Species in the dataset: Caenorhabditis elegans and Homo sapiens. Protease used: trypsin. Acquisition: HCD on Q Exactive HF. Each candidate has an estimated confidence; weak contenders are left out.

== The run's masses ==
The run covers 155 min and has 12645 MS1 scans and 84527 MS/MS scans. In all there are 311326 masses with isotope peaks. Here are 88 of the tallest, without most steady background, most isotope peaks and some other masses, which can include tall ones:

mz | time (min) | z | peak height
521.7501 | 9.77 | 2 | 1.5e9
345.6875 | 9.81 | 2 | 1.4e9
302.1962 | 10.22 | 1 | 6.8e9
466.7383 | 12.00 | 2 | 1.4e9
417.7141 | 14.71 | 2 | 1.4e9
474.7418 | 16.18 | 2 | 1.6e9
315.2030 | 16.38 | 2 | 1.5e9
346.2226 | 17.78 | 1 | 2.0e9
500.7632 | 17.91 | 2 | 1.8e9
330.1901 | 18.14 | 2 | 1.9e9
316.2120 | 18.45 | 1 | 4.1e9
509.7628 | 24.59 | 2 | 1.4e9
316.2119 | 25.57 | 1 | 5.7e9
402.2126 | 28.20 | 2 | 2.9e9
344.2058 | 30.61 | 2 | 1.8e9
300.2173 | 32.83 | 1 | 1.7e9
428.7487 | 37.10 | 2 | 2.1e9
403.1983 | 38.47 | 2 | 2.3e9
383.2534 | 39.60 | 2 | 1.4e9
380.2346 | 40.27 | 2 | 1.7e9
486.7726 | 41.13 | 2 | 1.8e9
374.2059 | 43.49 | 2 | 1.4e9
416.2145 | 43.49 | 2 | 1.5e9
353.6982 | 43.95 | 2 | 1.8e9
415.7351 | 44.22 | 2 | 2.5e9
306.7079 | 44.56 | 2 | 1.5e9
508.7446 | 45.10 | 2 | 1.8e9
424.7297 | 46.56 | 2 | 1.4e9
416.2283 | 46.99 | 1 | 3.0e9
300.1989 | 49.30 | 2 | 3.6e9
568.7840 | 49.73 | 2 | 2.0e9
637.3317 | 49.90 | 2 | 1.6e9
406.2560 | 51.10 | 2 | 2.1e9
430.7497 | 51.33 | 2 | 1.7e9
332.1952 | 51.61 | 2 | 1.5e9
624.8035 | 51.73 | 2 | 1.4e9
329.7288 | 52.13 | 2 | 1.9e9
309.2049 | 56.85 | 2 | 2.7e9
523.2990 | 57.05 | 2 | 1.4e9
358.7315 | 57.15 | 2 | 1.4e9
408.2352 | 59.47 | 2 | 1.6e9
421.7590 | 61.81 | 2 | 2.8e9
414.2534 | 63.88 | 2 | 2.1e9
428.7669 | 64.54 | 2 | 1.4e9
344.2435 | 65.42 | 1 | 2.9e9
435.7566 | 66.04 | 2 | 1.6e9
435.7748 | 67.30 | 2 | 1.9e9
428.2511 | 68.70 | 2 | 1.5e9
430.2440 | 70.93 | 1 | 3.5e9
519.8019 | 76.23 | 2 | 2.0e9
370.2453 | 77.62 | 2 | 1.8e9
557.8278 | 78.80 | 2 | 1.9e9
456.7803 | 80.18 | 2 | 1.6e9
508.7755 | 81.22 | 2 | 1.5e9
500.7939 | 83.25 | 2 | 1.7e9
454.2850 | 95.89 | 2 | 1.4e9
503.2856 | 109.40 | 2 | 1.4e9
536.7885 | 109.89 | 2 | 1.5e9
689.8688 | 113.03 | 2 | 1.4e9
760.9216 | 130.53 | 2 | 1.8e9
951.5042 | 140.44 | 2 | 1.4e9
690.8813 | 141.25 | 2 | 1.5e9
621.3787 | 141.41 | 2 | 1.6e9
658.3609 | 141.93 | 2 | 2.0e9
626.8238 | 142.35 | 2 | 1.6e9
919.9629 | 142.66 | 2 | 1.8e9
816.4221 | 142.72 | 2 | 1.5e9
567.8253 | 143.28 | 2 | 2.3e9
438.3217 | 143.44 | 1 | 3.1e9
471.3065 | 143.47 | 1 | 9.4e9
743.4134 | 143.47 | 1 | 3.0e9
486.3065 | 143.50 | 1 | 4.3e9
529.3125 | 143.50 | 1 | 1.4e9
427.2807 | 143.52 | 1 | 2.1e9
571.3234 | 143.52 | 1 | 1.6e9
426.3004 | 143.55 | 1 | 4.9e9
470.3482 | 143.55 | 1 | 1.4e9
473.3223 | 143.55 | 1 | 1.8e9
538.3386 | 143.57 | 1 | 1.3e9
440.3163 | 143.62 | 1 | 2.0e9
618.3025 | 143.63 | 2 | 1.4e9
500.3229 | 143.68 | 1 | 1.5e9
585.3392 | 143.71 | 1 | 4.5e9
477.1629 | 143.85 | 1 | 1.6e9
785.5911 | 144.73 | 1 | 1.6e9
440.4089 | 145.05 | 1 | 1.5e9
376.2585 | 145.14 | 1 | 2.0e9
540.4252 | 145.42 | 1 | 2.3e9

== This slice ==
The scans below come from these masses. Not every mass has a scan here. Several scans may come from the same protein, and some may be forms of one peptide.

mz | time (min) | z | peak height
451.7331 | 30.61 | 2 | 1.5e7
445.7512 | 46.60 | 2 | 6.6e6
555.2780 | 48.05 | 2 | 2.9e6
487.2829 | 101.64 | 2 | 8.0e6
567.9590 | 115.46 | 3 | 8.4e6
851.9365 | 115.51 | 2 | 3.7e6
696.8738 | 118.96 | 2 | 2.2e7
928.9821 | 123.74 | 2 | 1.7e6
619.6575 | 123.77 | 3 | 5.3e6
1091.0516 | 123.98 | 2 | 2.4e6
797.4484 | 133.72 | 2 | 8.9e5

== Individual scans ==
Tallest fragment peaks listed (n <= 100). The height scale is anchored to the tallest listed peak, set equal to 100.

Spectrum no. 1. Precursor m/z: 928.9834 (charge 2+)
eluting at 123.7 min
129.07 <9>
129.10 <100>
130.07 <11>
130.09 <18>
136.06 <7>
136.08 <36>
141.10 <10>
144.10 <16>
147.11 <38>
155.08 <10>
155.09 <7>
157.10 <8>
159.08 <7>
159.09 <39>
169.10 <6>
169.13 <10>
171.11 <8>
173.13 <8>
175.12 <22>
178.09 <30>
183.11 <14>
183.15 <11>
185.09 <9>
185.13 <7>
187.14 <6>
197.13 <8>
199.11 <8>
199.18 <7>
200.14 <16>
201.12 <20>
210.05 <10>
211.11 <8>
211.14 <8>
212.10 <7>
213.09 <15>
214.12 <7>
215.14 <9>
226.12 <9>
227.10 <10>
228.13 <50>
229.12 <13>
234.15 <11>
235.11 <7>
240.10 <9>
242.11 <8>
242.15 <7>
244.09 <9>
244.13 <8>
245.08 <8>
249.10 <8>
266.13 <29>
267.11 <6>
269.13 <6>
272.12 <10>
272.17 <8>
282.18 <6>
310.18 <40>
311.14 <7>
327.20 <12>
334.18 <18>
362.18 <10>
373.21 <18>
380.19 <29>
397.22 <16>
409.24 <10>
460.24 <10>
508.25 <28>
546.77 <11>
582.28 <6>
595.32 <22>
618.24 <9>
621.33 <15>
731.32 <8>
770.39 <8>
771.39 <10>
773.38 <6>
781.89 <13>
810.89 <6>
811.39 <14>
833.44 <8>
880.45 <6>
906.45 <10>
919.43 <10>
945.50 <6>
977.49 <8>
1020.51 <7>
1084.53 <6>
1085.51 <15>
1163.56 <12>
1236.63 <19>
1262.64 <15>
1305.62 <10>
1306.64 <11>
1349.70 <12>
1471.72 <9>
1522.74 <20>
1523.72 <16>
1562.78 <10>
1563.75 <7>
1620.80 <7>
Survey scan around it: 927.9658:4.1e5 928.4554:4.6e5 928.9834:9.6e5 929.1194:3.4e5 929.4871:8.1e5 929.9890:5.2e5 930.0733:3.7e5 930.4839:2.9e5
Possible peptides:
- LEHQIGEGIDAVWVYK	high, 99%
From: ATP synthase subunit C lysine N-methyltransferase (Y39A1A.21, Q9XX11)
Assigned peaks:
147.11 → y1
310.18 → y2
409.24 → y3
595.32 → y4
880.45 → y7
1236.63 → y11
1349.70 → y12
380.19 → b3
508.25 → b4
621.33 → b5
977.49 → b9
546.77 → b10(2+)
1163.56 → b11
582.28 → b11(2+)
1262.64 → b12
129.10 → y1-H2O
130.09 → y1-NH3
362.18 → b3-H2O
215.14 → a2
244.09 → internal GEG
136.08 → Imm-Y
159.09 → Imm-W

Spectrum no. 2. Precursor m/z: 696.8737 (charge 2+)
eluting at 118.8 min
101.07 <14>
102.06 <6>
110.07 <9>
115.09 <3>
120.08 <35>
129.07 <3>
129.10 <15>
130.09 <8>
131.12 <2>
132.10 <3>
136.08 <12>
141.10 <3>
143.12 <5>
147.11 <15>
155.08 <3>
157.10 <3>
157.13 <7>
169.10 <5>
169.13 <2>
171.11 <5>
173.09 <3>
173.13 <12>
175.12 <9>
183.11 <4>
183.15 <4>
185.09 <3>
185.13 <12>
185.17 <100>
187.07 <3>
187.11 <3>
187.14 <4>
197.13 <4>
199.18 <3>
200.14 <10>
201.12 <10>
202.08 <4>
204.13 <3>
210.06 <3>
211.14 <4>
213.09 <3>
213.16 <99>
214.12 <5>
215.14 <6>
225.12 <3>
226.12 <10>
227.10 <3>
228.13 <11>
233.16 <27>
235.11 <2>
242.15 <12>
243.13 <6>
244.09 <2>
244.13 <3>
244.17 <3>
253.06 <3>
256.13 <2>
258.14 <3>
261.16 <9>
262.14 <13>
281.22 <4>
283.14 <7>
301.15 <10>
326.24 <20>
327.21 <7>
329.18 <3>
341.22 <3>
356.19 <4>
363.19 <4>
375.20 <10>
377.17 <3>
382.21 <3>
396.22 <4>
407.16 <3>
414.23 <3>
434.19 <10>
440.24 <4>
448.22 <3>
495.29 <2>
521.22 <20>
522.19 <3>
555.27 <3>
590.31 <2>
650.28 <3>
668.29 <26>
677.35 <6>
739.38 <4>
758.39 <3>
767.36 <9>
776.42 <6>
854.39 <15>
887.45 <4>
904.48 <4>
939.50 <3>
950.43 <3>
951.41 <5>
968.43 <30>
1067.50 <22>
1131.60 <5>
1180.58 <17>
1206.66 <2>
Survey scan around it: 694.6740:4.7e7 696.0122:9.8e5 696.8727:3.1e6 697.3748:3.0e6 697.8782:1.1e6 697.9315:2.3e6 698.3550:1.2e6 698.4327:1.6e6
Possible peptides:
- LVIVNSVFSGDDK	high, 99%
From: Major sperm protein (CELE_F36H12.3, O76719)
Assigned peaks:
147.11 → y1
262.14 → y2
377.17 → y3
434.19 → y4
521.22 → y5
668.29 → y6
767.36 → y7
854.39 → y8
968.43 → y9
1067.50 → y10
1180.58 → y11
213.16 → b2
326.24 → b3
1131.60 → b11
129.10 → y1-H2O
130.09 → y1-NH3
244.13 → y2-H2O
650.28 → y6-H2O
950.43 → y9-H2O
951.41 → y9-NH3
185.17 → a2
169.10 → internal SV-H2O
187.11 → internal SV
202.08 → internal NS
214.12 → internal VN
235.11 → internal FS
283.14 → internal VNS-H2O
301.15 → internal VNS
327.21 → internal IVN
407.16 → internal FSGD
414.23 → internal IVNS
448.22 → internal NSVF
120.08 → Imm-F

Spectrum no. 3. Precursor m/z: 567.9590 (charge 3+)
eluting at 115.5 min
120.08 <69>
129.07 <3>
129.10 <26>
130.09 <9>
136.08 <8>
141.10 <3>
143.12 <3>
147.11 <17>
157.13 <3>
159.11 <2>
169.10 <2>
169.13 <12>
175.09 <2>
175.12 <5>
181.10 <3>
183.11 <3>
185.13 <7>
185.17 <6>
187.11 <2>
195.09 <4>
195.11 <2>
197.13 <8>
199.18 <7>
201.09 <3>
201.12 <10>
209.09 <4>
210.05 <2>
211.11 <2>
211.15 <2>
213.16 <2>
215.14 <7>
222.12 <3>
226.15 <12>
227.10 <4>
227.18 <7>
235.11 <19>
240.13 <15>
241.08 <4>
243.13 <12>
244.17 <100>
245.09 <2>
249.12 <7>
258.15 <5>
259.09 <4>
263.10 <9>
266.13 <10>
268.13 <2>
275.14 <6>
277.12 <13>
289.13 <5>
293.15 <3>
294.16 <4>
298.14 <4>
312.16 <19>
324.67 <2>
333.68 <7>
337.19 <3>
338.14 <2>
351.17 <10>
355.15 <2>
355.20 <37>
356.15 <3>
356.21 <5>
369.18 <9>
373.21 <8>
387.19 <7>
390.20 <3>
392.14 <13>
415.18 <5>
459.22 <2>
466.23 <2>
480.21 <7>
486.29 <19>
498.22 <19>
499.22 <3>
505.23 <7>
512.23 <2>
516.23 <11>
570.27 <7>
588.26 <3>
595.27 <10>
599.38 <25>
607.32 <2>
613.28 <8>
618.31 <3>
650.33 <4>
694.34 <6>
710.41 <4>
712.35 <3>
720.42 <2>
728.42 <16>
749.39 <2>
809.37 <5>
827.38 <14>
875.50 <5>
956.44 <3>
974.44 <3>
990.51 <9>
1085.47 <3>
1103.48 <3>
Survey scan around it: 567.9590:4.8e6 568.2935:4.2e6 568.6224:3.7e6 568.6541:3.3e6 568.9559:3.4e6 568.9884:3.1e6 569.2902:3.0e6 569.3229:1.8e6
Possible peptides:
- EKEEPVDFEILEPK	high, 99%
From: Putative fatty acid elongase 3 (elo-3, P49191)
Assigned peaks:
147.11 → y1
244.17 → y2
373.21 → y3
187.11 → y3(2+)
486.29 → y4
599.38 → y5
728.42 → y6
875.50 → y7
990.51 → y8
258.15 → b2
387.19 → b3
516.23 → b4
613.28 → b5
712.35 → b6
827.38 → b7
974.44 → b8
1103.48 → b9
129.10 → y1-H2O
130.09 → y1-NH3
226.15 → y2-H2O
355.20 → y3-H2O
710.41 → y6-H2O
240.13 → b2-H2O
369.18 → b3-H2O
498.22 → b4-H2O
595.27 → b5-H2O
298.14 → b5-H2O(2+)
694.34 → b6-H2O
809.37 → b7-H2O
956.44 → b8-H2O
1085.47 → b9-H2O
169.13 → internal PV-CO
197.13 → internal PV
199.18 → internal IL-CO
209.09 → internal EP-H2O
215.14 → internal EI-CO
227.10 → internal EP
227.18 → internal IL
235.11 → internal DF-CO
241.08 → internal EE-H2O
243.13 → internal EI
249.12 → internal FE-CO
259.09 → internal EE
263.10 → internal DF
277.12 → internal FE
312.16 → internal PVD
338.14 → internal EEP-H2O
356.15 → internal EEP
390.20 → internal FEI
392.14 → internal DFE
459.22 → internal PVDF
505.23 → internal DFEI
588.26 → internal PVDFE
120.08 → Imm-F

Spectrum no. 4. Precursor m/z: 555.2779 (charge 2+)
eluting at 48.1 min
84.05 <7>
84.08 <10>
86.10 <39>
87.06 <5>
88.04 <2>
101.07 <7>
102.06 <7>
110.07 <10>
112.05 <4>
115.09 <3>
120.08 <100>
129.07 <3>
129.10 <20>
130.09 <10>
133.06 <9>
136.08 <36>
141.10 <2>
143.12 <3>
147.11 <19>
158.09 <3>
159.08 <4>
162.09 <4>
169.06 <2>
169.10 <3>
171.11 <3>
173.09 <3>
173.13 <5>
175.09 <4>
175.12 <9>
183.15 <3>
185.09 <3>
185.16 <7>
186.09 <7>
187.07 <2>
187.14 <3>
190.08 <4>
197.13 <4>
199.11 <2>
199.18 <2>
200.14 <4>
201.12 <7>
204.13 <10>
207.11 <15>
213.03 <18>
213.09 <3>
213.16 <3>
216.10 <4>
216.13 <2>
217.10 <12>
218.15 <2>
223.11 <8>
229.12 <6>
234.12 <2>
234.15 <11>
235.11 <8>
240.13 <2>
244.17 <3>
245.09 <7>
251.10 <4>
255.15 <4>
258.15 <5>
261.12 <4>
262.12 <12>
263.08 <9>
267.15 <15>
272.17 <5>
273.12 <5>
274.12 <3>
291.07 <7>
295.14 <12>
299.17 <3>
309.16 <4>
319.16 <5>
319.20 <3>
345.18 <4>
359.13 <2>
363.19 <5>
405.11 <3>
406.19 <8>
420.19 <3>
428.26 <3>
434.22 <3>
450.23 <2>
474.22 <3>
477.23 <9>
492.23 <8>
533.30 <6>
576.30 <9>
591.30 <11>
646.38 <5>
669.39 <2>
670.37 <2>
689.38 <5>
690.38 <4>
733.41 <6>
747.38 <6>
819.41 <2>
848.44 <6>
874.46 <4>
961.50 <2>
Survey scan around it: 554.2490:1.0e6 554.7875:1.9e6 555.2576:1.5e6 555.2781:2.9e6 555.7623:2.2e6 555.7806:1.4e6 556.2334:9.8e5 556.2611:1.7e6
Possible peptides:
- FNTGVVEESK	high, 99%
From: Uncharacterized protein F15G9.1 (F15G9.1, Q10033)
Assigned peaks:
147.11 → y1
234.15 → y2
363.19 → y3
492.23 → y4
591.30 → y5
690.38 → y6
747.38 → y7
848.44 → y8
262.12 → b2
420.19 → b4
129.10 → y1-H2O
130.09 → y1-NH3
216.13 → y2-H2O
345.18 → y3-H2O
474.22 → y4-H2O
245.09 → b2-NH3
234.12 → a2
240.13 → internal TGV-H2O
258.15 → internal TGV
273.12 → internal NTG
84.05 → Imm-E-H2O
84.08 → Imm-K-NH3
87.06 → Imm-N
102.06 → Imm-E
120.08 → Imm-F

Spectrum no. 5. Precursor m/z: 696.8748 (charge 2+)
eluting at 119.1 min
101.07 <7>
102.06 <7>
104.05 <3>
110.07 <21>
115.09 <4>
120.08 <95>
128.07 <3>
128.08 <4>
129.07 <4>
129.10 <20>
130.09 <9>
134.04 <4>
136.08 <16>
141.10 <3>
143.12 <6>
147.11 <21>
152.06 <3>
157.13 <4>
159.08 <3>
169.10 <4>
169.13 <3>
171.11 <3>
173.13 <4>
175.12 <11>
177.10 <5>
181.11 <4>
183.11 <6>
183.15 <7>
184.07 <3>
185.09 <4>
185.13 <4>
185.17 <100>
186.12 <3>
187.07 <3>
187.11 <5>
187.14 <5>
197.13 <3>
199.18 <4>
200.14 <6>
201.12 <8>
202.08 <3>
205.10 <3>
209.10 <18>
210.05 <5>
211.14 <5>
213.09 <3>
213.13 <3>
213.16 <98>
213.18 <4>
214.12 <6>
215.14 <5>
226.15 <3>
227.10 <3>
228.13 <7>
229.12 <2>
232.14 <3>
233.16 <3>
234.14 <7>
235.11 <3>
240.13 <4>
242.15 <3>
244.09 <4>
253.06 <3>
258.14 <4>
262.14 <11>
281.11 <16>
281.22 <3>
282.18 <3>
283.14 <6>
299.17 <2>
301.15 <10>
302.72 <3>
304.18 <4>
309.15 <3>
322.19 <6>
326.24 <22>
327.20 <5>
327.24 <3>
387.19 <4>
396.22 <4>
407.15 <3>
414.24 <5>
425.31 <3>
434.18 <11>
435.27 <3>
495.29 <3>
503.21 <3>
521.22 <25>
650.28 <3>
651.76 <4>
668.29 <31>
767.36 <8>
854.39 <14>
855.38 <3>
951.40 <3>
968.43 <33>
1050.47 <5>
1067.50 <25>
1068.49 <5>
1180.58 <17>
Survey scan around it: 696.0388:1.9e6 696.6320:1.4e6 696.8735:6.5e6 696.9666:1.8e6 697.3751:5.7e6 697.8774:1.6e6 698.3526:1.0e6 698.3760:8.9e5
The same precursor as scan 2 and at about the same time. Shared peaks include scan 2's y4, y5, y6, y7, y8, y9, y10 and y11.
Possible peptides:
- LVIVNSVFSGDDK	high, 99%
From: Major sperm protein (CELE_F36H12.3, O76719)
Assigned peaks:
147.11 → y1
262.14 → y2
434.18 → y4
521.22 → y5
668.29 → y6
767.36 → y7
854.39 → y8
968.43 → y9
1067.50 → y10
1180.58 → y11
213.16 → b2
326.24 → b3
425.31 → b4
129.10 → y1-H2O
130.09 → y1-NH3
503.21 → y5-H2O
650.28 → y6-H2O
951.40 → y9-NH3
1050.47 → y10-NH3
185.17 → a2
169.10 → internal SV-H2O
184.07 → internal NS-H2O
186.12 → internal VN-CO
187.11 → internal SV
202.08 → internal NS
214.12 → internal VN
235.11 → internal FS
283.14 → internal VNS-H2O
301.15 → internal VNS
327.20 → internal IVN
414.24 → internal IVNS
120.08 → Imm-F

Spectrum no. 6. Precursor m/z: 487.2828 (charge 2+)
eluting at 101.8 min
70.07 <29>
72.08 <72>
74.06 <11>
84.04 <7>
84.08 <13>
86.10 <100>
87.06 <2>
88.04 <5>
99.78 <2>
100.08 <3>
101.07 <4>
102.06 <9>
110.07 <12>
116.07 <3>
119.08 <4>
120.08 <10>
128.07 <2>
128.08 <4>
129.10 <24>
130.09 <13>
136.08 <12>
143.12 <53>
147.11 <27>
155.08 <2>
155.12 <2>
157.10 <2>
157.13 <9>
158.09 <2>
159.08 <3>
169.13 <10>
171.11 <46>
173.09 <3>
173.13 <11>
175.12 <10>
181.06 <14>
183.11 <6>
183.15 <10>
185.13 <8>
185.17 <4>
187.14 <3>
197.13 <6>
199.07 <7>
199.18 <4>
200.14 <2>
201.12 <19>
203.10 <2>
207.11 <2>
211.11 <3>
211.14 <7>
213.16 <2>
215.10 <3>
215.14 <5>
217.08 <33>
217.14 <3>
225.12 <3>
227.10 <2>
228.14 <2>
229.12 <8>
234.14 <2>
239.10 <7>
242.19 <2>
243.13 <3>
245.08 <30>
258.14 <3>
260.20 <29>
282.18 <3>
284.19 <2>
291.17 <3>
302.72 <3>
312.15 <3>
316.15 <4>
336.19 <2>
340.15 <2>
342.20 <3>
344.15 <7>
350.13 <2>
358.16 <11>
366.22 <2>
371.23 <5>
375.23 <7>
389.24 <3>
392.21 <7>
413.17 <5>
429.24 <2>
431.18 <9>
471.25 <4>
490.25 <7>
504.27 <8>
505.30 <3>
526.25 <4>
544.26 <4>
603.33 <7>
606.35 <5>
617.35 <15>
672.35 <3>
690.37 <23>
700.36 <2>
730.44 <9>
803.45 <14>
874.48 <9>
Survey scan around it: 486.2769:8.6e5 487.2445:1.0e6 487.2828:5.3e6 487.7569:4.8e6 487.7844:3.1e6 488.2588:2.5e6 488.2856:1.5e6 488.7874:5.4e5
Possible peptides:
- VALSIDDLK	high, 99%
From: Endoplasmic reticulum junction formation protein lunapark-1 (lnp-1, Q17667)
Assigned peaks:
147.11 → y1
260.20 → y2
375.23 → y3
490.25 → y4
603.33 → y5
690.37 → y6
803.45 → y7
874.48 → y8
171.11 → b2
284.19 → b3
371.23 → b4
129.10 → y1-H2O
130.09 → y1-NH3
242.19 → y2-H2O
672.35 → y6-H2O
429.24 → y8-NH3(2+)
143.12 → a2
157.13 → internal AL-CO
173.13 → internal LS-CO
183.11 → internal LS-H2O
185.13 → internal AL
201.12 → internal LS
229.12 → internal ID
316.15 → internal SID
344.15 → internal IDD
431.18 → internal SIDD
72.08 → Imm-V
84.08 → Imm-K-NH3
86.10 → Imm-L/I
88.04 → Imm-D

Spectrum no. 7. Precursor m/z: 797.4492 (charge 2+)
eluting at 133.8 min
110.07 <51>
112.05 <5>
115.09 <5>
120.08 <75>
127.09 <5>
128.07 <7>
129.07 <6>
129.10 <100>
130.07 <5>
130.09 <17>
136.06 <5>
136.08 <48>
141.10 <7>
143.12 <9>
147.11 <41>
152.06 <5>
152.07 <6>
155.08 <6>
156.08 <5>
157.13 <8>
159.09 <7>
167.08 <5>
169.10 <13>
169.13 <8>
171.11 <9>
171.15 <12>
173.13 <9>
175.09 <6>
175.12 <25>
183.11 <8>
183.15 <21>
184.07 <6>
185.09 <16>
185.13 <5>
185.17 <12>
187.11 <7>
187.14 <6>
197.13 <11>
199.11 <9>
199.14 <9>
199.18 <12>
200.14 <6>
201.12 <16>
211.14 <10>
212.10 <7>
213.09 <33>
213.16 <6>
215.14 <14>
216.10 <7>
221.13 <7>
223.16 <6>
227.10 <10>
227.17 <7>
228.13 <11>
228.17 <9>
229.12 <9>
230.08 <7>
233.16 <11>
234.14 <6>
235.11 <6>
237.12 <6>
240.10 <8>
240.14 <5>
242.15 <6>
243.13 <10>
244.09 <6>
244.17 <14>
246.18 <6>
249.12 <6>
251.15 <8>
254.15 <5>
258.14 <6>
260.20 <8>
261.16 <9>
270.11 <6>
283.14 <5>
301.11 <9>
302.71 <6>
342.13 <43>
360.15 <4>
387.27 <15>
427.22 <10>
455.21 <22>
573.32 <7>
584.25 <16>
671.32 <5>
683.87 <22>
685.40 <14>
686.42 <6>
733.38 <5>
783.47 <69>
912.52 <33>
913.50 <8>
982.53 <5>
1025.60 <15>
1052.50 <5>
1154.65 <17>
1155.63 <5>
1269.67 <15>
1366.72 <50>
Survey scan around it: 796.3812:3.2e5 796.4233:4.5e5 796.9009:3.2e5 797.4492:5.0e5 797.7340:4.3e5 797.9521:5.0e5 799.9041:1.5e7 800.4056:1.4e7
Possible peptides:
- KVPDEIEPLADVLR	high, 99%
From: Disease resistance R13L4/SHOC-2-like LRR domain-containing protein (CELE_ZK546.2, Q23526)
Assigned peaks:
175.12 → y1
387.27 → y3
686.42 → y6
783.47 → y7
912.52 → y8
1025.60 → y9
1154.65 → y10
1269.67 → y11
1366.72 → y12
683.87 → y12(2+)
228.17 → b2
211.14 → b2-NH3
342.13 → internal PDE
455.21 → internal PDEI
584.25 → internal PDEIE

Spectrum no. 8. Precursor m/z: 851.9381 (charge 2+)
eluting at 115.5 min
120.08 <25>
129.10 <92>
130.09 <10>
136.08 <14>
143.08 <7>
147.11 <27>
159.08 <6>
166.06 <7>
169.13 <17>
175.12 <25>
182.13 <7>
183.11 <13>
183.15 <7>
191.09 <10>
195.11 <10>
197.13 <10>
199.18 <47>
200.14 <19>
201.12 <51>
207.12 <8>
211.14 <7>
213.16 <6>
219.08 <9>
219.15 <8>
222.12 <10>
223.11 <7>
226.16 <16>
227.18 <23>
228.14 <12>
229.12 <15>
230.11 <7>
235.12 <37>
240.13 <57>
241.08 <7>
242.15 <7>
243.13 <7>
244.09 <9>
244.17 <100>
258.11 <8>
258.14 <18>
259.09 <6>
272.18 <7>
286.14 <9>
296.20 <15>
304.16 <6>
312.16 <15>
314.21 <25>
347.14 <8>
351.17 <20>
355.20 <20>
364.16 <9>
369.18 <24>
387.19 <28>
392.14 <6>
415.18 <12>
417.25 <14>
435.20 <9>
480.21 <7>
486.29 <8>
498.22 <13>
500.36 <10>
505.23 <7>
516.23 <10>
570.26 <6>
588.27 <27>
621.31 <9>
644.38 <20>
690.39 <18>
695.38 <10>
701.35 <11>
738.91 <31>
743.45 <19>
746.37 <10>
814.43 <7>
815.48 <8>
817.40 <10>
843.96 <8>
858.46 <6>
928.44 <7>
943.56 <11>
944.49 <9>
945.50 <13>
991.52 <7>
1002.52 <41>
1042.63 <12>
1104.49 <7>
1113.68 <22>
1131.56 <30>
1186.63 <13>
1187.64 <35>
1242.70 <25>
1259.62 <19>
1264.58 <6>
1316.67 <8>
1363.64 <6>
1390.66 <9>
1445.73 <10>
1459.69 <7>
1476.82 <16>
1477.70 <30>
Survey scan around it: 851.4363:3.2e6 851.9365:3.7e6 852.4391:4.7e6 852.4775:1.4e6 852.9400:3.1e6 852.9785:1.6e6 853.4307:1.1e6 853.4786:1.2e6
Possible peptides:
- EKEEPVDFEILEPK isolated at M+1	fairly high, 90%
From: Putative fatty acid elongase 3 (elo-3, P49191)
Assigned peaks:
147.11 → y1
244.17 → y2
486.29 → y4
1186.63 → y10
258.14 → b2
387.19 → b3
516.23 → b4
129.10 → y1-H2O
130.09 → y1-NH3
226.16 → y2-H2O
355.20 → y3-H2O
858.46 → y7-NH3
240.13 → b2-H2O
369.18 → b3-H2O
498.22 → b4-H2O
312.16 → internal PVD
392.14 → internal DFE
505.23 → internal DFEI
588.27 → internal PVDFE
701.35 → internal PVDFEI
120.08 → Imm-F
1187.64 → y10 isotope

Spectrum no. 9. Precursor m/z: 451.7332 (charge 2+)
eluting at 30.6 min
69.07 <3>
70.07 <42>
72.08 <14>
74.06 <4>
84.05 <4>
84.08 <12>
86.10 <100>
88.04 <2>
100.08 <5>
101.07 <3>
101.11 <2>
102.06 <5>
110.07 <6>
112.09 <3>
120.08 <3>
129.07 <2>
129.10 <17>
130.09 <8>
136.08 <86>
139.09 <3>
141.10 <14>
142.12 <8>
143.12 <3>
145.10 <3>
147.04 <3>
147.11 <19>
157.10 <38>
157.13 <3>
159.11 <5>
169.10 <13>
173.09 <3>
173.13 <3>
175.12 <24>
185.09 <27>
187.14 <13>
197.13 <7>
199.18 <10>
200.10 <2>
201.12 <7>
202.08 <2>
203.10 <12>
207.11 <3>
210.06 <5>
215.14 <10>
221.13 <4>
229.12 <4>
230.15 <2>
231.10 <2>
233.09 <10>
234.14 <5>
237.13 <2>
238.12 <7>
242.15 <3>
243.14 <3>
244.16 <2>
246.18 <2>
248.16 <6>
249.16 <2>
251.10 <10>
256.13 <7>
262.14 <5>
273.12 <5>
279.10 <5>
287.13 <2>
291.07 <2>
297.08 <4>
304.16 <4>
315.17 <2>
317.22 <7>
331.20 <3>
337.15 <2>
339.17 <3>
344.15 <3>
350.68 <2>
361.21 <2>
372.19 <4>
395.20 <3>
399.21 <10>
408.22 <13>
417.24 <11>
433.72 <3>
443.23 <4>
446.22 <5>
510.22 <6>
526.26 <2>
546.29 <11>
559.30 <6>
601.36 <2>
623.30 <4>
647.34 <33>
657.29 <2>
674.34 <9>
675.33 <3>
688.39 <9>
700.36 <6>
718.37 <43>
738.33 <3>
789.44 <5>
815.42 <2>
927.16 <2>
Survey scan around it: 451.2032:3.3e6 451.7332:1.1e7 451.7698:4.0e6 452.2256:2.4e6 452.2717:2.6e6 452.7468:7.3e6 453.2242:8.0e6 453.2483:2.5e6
Possible peptides:
- SPATELER	high, 99%
From: Endoplasmic reticulum junction formation protein lunapark-1 (lnp-1, Q17667)
Assigned peaks:
175.12 → y1
304.16 → y2
417.24 → y3
546.29 → y4
647.34 → y5
718.37 → y6
815.42 → y7
408.22 → y7(2+)
185.09 → b2
256.13 → b3
287.13 → y2-NH3
315.17 → y5-H2O(2+)
700.36 → y6-H2O
350.68 → y6-H2O(2+)
399.21 → y7-H2O(2+)
238.12 → b3-H2O
339.17 → b4-H2O
157.10 → a2
141.10 → internal PA-CO
145.10 → internal AT-CO
169.10 → internal PA
173.09 → internal AT
203.10 → internal TE-CO
215.14 → internal EL-CO
231.10 → internal TE
243.14 → internal EL
70.07 → Imm-P
74.06 → Imm-T
84.05 → Imm-E-H2O
86.10 → Imm-L/I
102.06 → Imm-E
112.09 → Imm-R-NH3

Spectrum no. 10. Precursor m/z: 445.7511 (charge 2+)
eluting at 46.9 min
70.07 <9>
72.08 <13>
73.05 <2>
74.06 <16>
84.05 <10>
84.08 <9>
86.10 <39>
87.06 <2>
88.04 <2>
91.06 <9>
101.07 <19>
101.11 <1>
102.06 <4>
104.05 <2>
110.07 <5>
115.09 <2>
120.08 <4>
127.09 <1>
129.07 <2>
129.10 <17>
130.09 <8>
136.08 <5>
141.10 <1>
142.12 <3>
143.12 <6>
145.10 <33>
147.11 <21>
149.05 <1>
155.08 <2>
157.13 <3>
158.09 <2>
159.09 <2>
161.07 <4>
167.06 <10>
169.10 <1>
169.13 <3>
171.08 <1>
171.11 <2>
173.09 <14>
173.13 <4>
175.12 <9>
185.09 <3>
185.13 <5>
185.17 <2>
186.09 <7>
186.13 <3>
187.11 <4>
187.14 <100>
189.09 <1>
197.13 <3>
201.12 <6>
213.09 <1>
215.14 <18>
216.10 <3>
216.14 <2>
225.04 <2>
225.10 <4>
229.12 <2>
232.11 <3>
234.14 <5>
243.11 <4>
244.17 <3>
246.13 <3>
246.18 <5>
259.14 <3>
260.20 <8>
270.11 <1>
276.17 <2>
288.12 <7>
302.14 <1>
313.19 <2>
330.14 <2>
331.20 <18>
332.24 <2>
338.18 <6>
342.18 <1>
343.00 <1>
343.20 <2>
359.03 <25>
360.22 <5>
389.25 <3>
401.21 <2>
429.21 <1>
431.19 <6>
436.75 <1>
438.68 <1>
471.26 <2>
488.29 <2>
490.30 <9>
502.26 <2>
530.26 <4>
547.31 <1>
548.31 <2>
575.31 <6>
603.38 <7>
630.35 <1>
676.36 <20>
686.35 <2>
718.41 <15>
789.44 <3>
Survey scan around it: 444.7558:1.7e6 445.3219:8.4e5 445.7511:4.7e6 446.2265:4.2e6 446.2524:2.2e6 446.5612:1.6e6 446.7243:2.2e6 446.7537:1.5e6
Possible peptides:
- TADLTITR	high, 99%
From: Major sperm protein (CELE_F36H12.3, O76719)
Assigned peaks:
175.12 → y1
276.17 → y2
389.25 → y3
490.30 → y4
603.38 → y5
718.41 → y6
789.44 → y7
173.09 → b2
288.12 → b3
158.09 → y1-NH3
259.14 → y2-NH3
155.08 → b2-H2O
270.11 → b3-H2O
74.06 → a1
145.10 → a2
436.75 → p-H2O(2+)
86.10 → Imm-L/I
88.04 → Imm-D

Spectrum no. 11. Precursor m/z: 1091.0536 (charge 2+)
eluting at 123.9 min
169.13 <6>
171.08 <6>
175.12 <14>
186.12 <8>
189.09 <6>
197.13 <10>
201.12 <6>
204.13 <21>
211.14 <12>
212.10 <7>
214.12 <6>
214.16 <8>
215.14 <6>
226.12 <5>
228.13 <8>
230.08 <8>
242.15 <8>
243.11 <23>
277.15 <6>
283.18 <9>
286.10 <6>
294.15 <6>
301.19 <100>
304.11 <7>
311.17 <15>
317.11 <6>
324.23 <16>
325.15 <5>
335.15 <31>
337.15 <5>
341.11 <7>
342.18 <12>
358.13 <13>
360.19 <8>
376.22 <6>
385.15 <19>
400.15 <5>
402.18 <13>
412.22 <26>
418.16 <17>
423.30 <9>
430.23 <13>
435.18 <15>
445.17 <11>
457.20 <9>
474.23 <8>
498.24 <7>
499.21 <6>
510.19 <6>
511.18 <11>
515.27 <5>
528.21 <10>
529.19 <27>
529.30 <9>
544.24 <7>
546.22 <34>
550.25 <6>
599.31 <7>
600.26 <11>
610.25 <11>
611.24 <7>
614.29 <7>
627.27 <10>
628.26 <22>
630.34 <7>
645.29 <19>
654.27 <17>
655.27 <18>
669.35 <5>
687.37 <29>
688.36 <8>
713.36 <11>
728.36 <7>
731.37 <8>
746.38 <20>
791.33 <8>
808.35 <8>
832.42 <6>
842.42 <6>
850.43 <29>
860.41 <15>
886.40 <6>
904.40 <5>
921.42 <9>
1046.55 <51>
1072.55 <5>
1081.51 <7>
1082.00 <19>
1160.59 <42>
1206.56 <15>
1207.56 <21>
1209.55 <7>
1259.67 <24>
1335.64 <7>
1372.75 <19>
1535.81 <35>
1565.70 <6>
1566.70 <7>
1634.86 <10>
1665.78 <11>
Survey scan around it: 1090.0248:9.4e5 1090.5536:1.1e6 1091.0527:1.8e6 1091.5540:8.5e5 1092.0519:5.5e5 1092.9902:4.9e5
Possible peptides:
- TSDNQVYLVNPVYGTVEPGK isolated at M+1	high, 99%
From: Major sperm protein (CELE_F36H12.3, O76719)
Assigned peaks:
204.13 → y2
301.19 → y3
430.23 → y4
529.30 → y5
630.34 → y6
687.37 → y7
850.43 → y8
1046.55 → y10
1160.59 → y11
1259.67 → y12
1372.75 → y13
1535.81 → y14
1634.86 → y15
189.09 → b2
304.11 → b3
418.16 → b4
546.22 → b5
645.29 → b6
808.35 → b7
921.42 → b8
186.12 → y2-H2O
283.18 → y3-H2O
412.22 → y4-H2O
669.35 → y7-H2O
832.42 → y8-H2O
515.27 → y10-NH3(2+)
171.08 → b2-H2O
286.10 → b3-H2O
400.15 → b4-H2O
528.21 → b5-H2O
529.19 → b5-NH3
627.27 → b6-H2O
628.26 → b6-NH3
791.33 → b7-NH3
904.40 → b8-NH3
169.13 → internal PV-CO
197.13 → internal PV
201.12 → internal TV
212.10 → internal NP
214.12 → internal VN
228.13 → internal QV
230.08 → internal DN
243.11 → internal NQ
277.15 → internal YL
311.17 → internal VNP
317.11 → internal SDN
342.18 → internal NQV
358.13 → internal DNQ
360.19 → internal PVY
376.22 → internal VYL
445.17 → internal SDNQ
457.20 → internal DNQV
474.23 → internal NPVY

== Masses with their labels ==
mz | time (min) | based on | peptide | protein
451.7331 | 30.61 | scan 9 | SPATELER | lnp-1
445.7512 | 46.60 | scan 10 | TADLTITR | Major sperm protein (O76719)
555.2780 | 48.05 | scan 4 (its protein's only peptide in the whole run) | FNTGVVEESK | F15G9.1 (rests on one peptide)
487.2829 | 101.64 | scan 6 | VALSIDDLK | lnp-1
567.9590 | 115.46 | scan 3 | EKEEPVDFEILEPK | elo-3
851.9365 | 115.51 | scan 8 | EKEEPVDFEILEPK isolated at M+1 | elo-3
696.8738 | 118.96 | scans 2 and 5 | LVIVNSVFSGDDK | Major sperm protein (O76719)
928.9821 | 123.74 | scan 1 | LEHQIGEGIDAVWVYK | Y39A1A.21
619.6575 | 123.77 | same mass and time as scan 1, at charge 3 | LEHQIGEGIDAVWVYK | Y39A1A.21
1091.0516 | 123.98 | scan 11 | TSDNQVYLVNPVYGTVEPGK isolated at M+1 | Major sperm protein (O76719)
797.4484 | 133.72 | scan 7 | KVPDEIEPLADVLR | Disease resistance R13L4/SHOC-2-like LRR domain-containing protein (Q23526)

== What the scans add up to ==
- Scans 2, 5, 10 and 11: 3 peptides of Major sperm protein (CELE_F36H12.3, O76719). These scans cover residues 263-290 and 300-312 of its 335 residues.
- Scans 6 and 9: 2 peptides of Endoplasmic reticulum junction formation protein lunapark-1 (lnp-1, Q17667). These scans cover residues 10-26 of its 342 residues.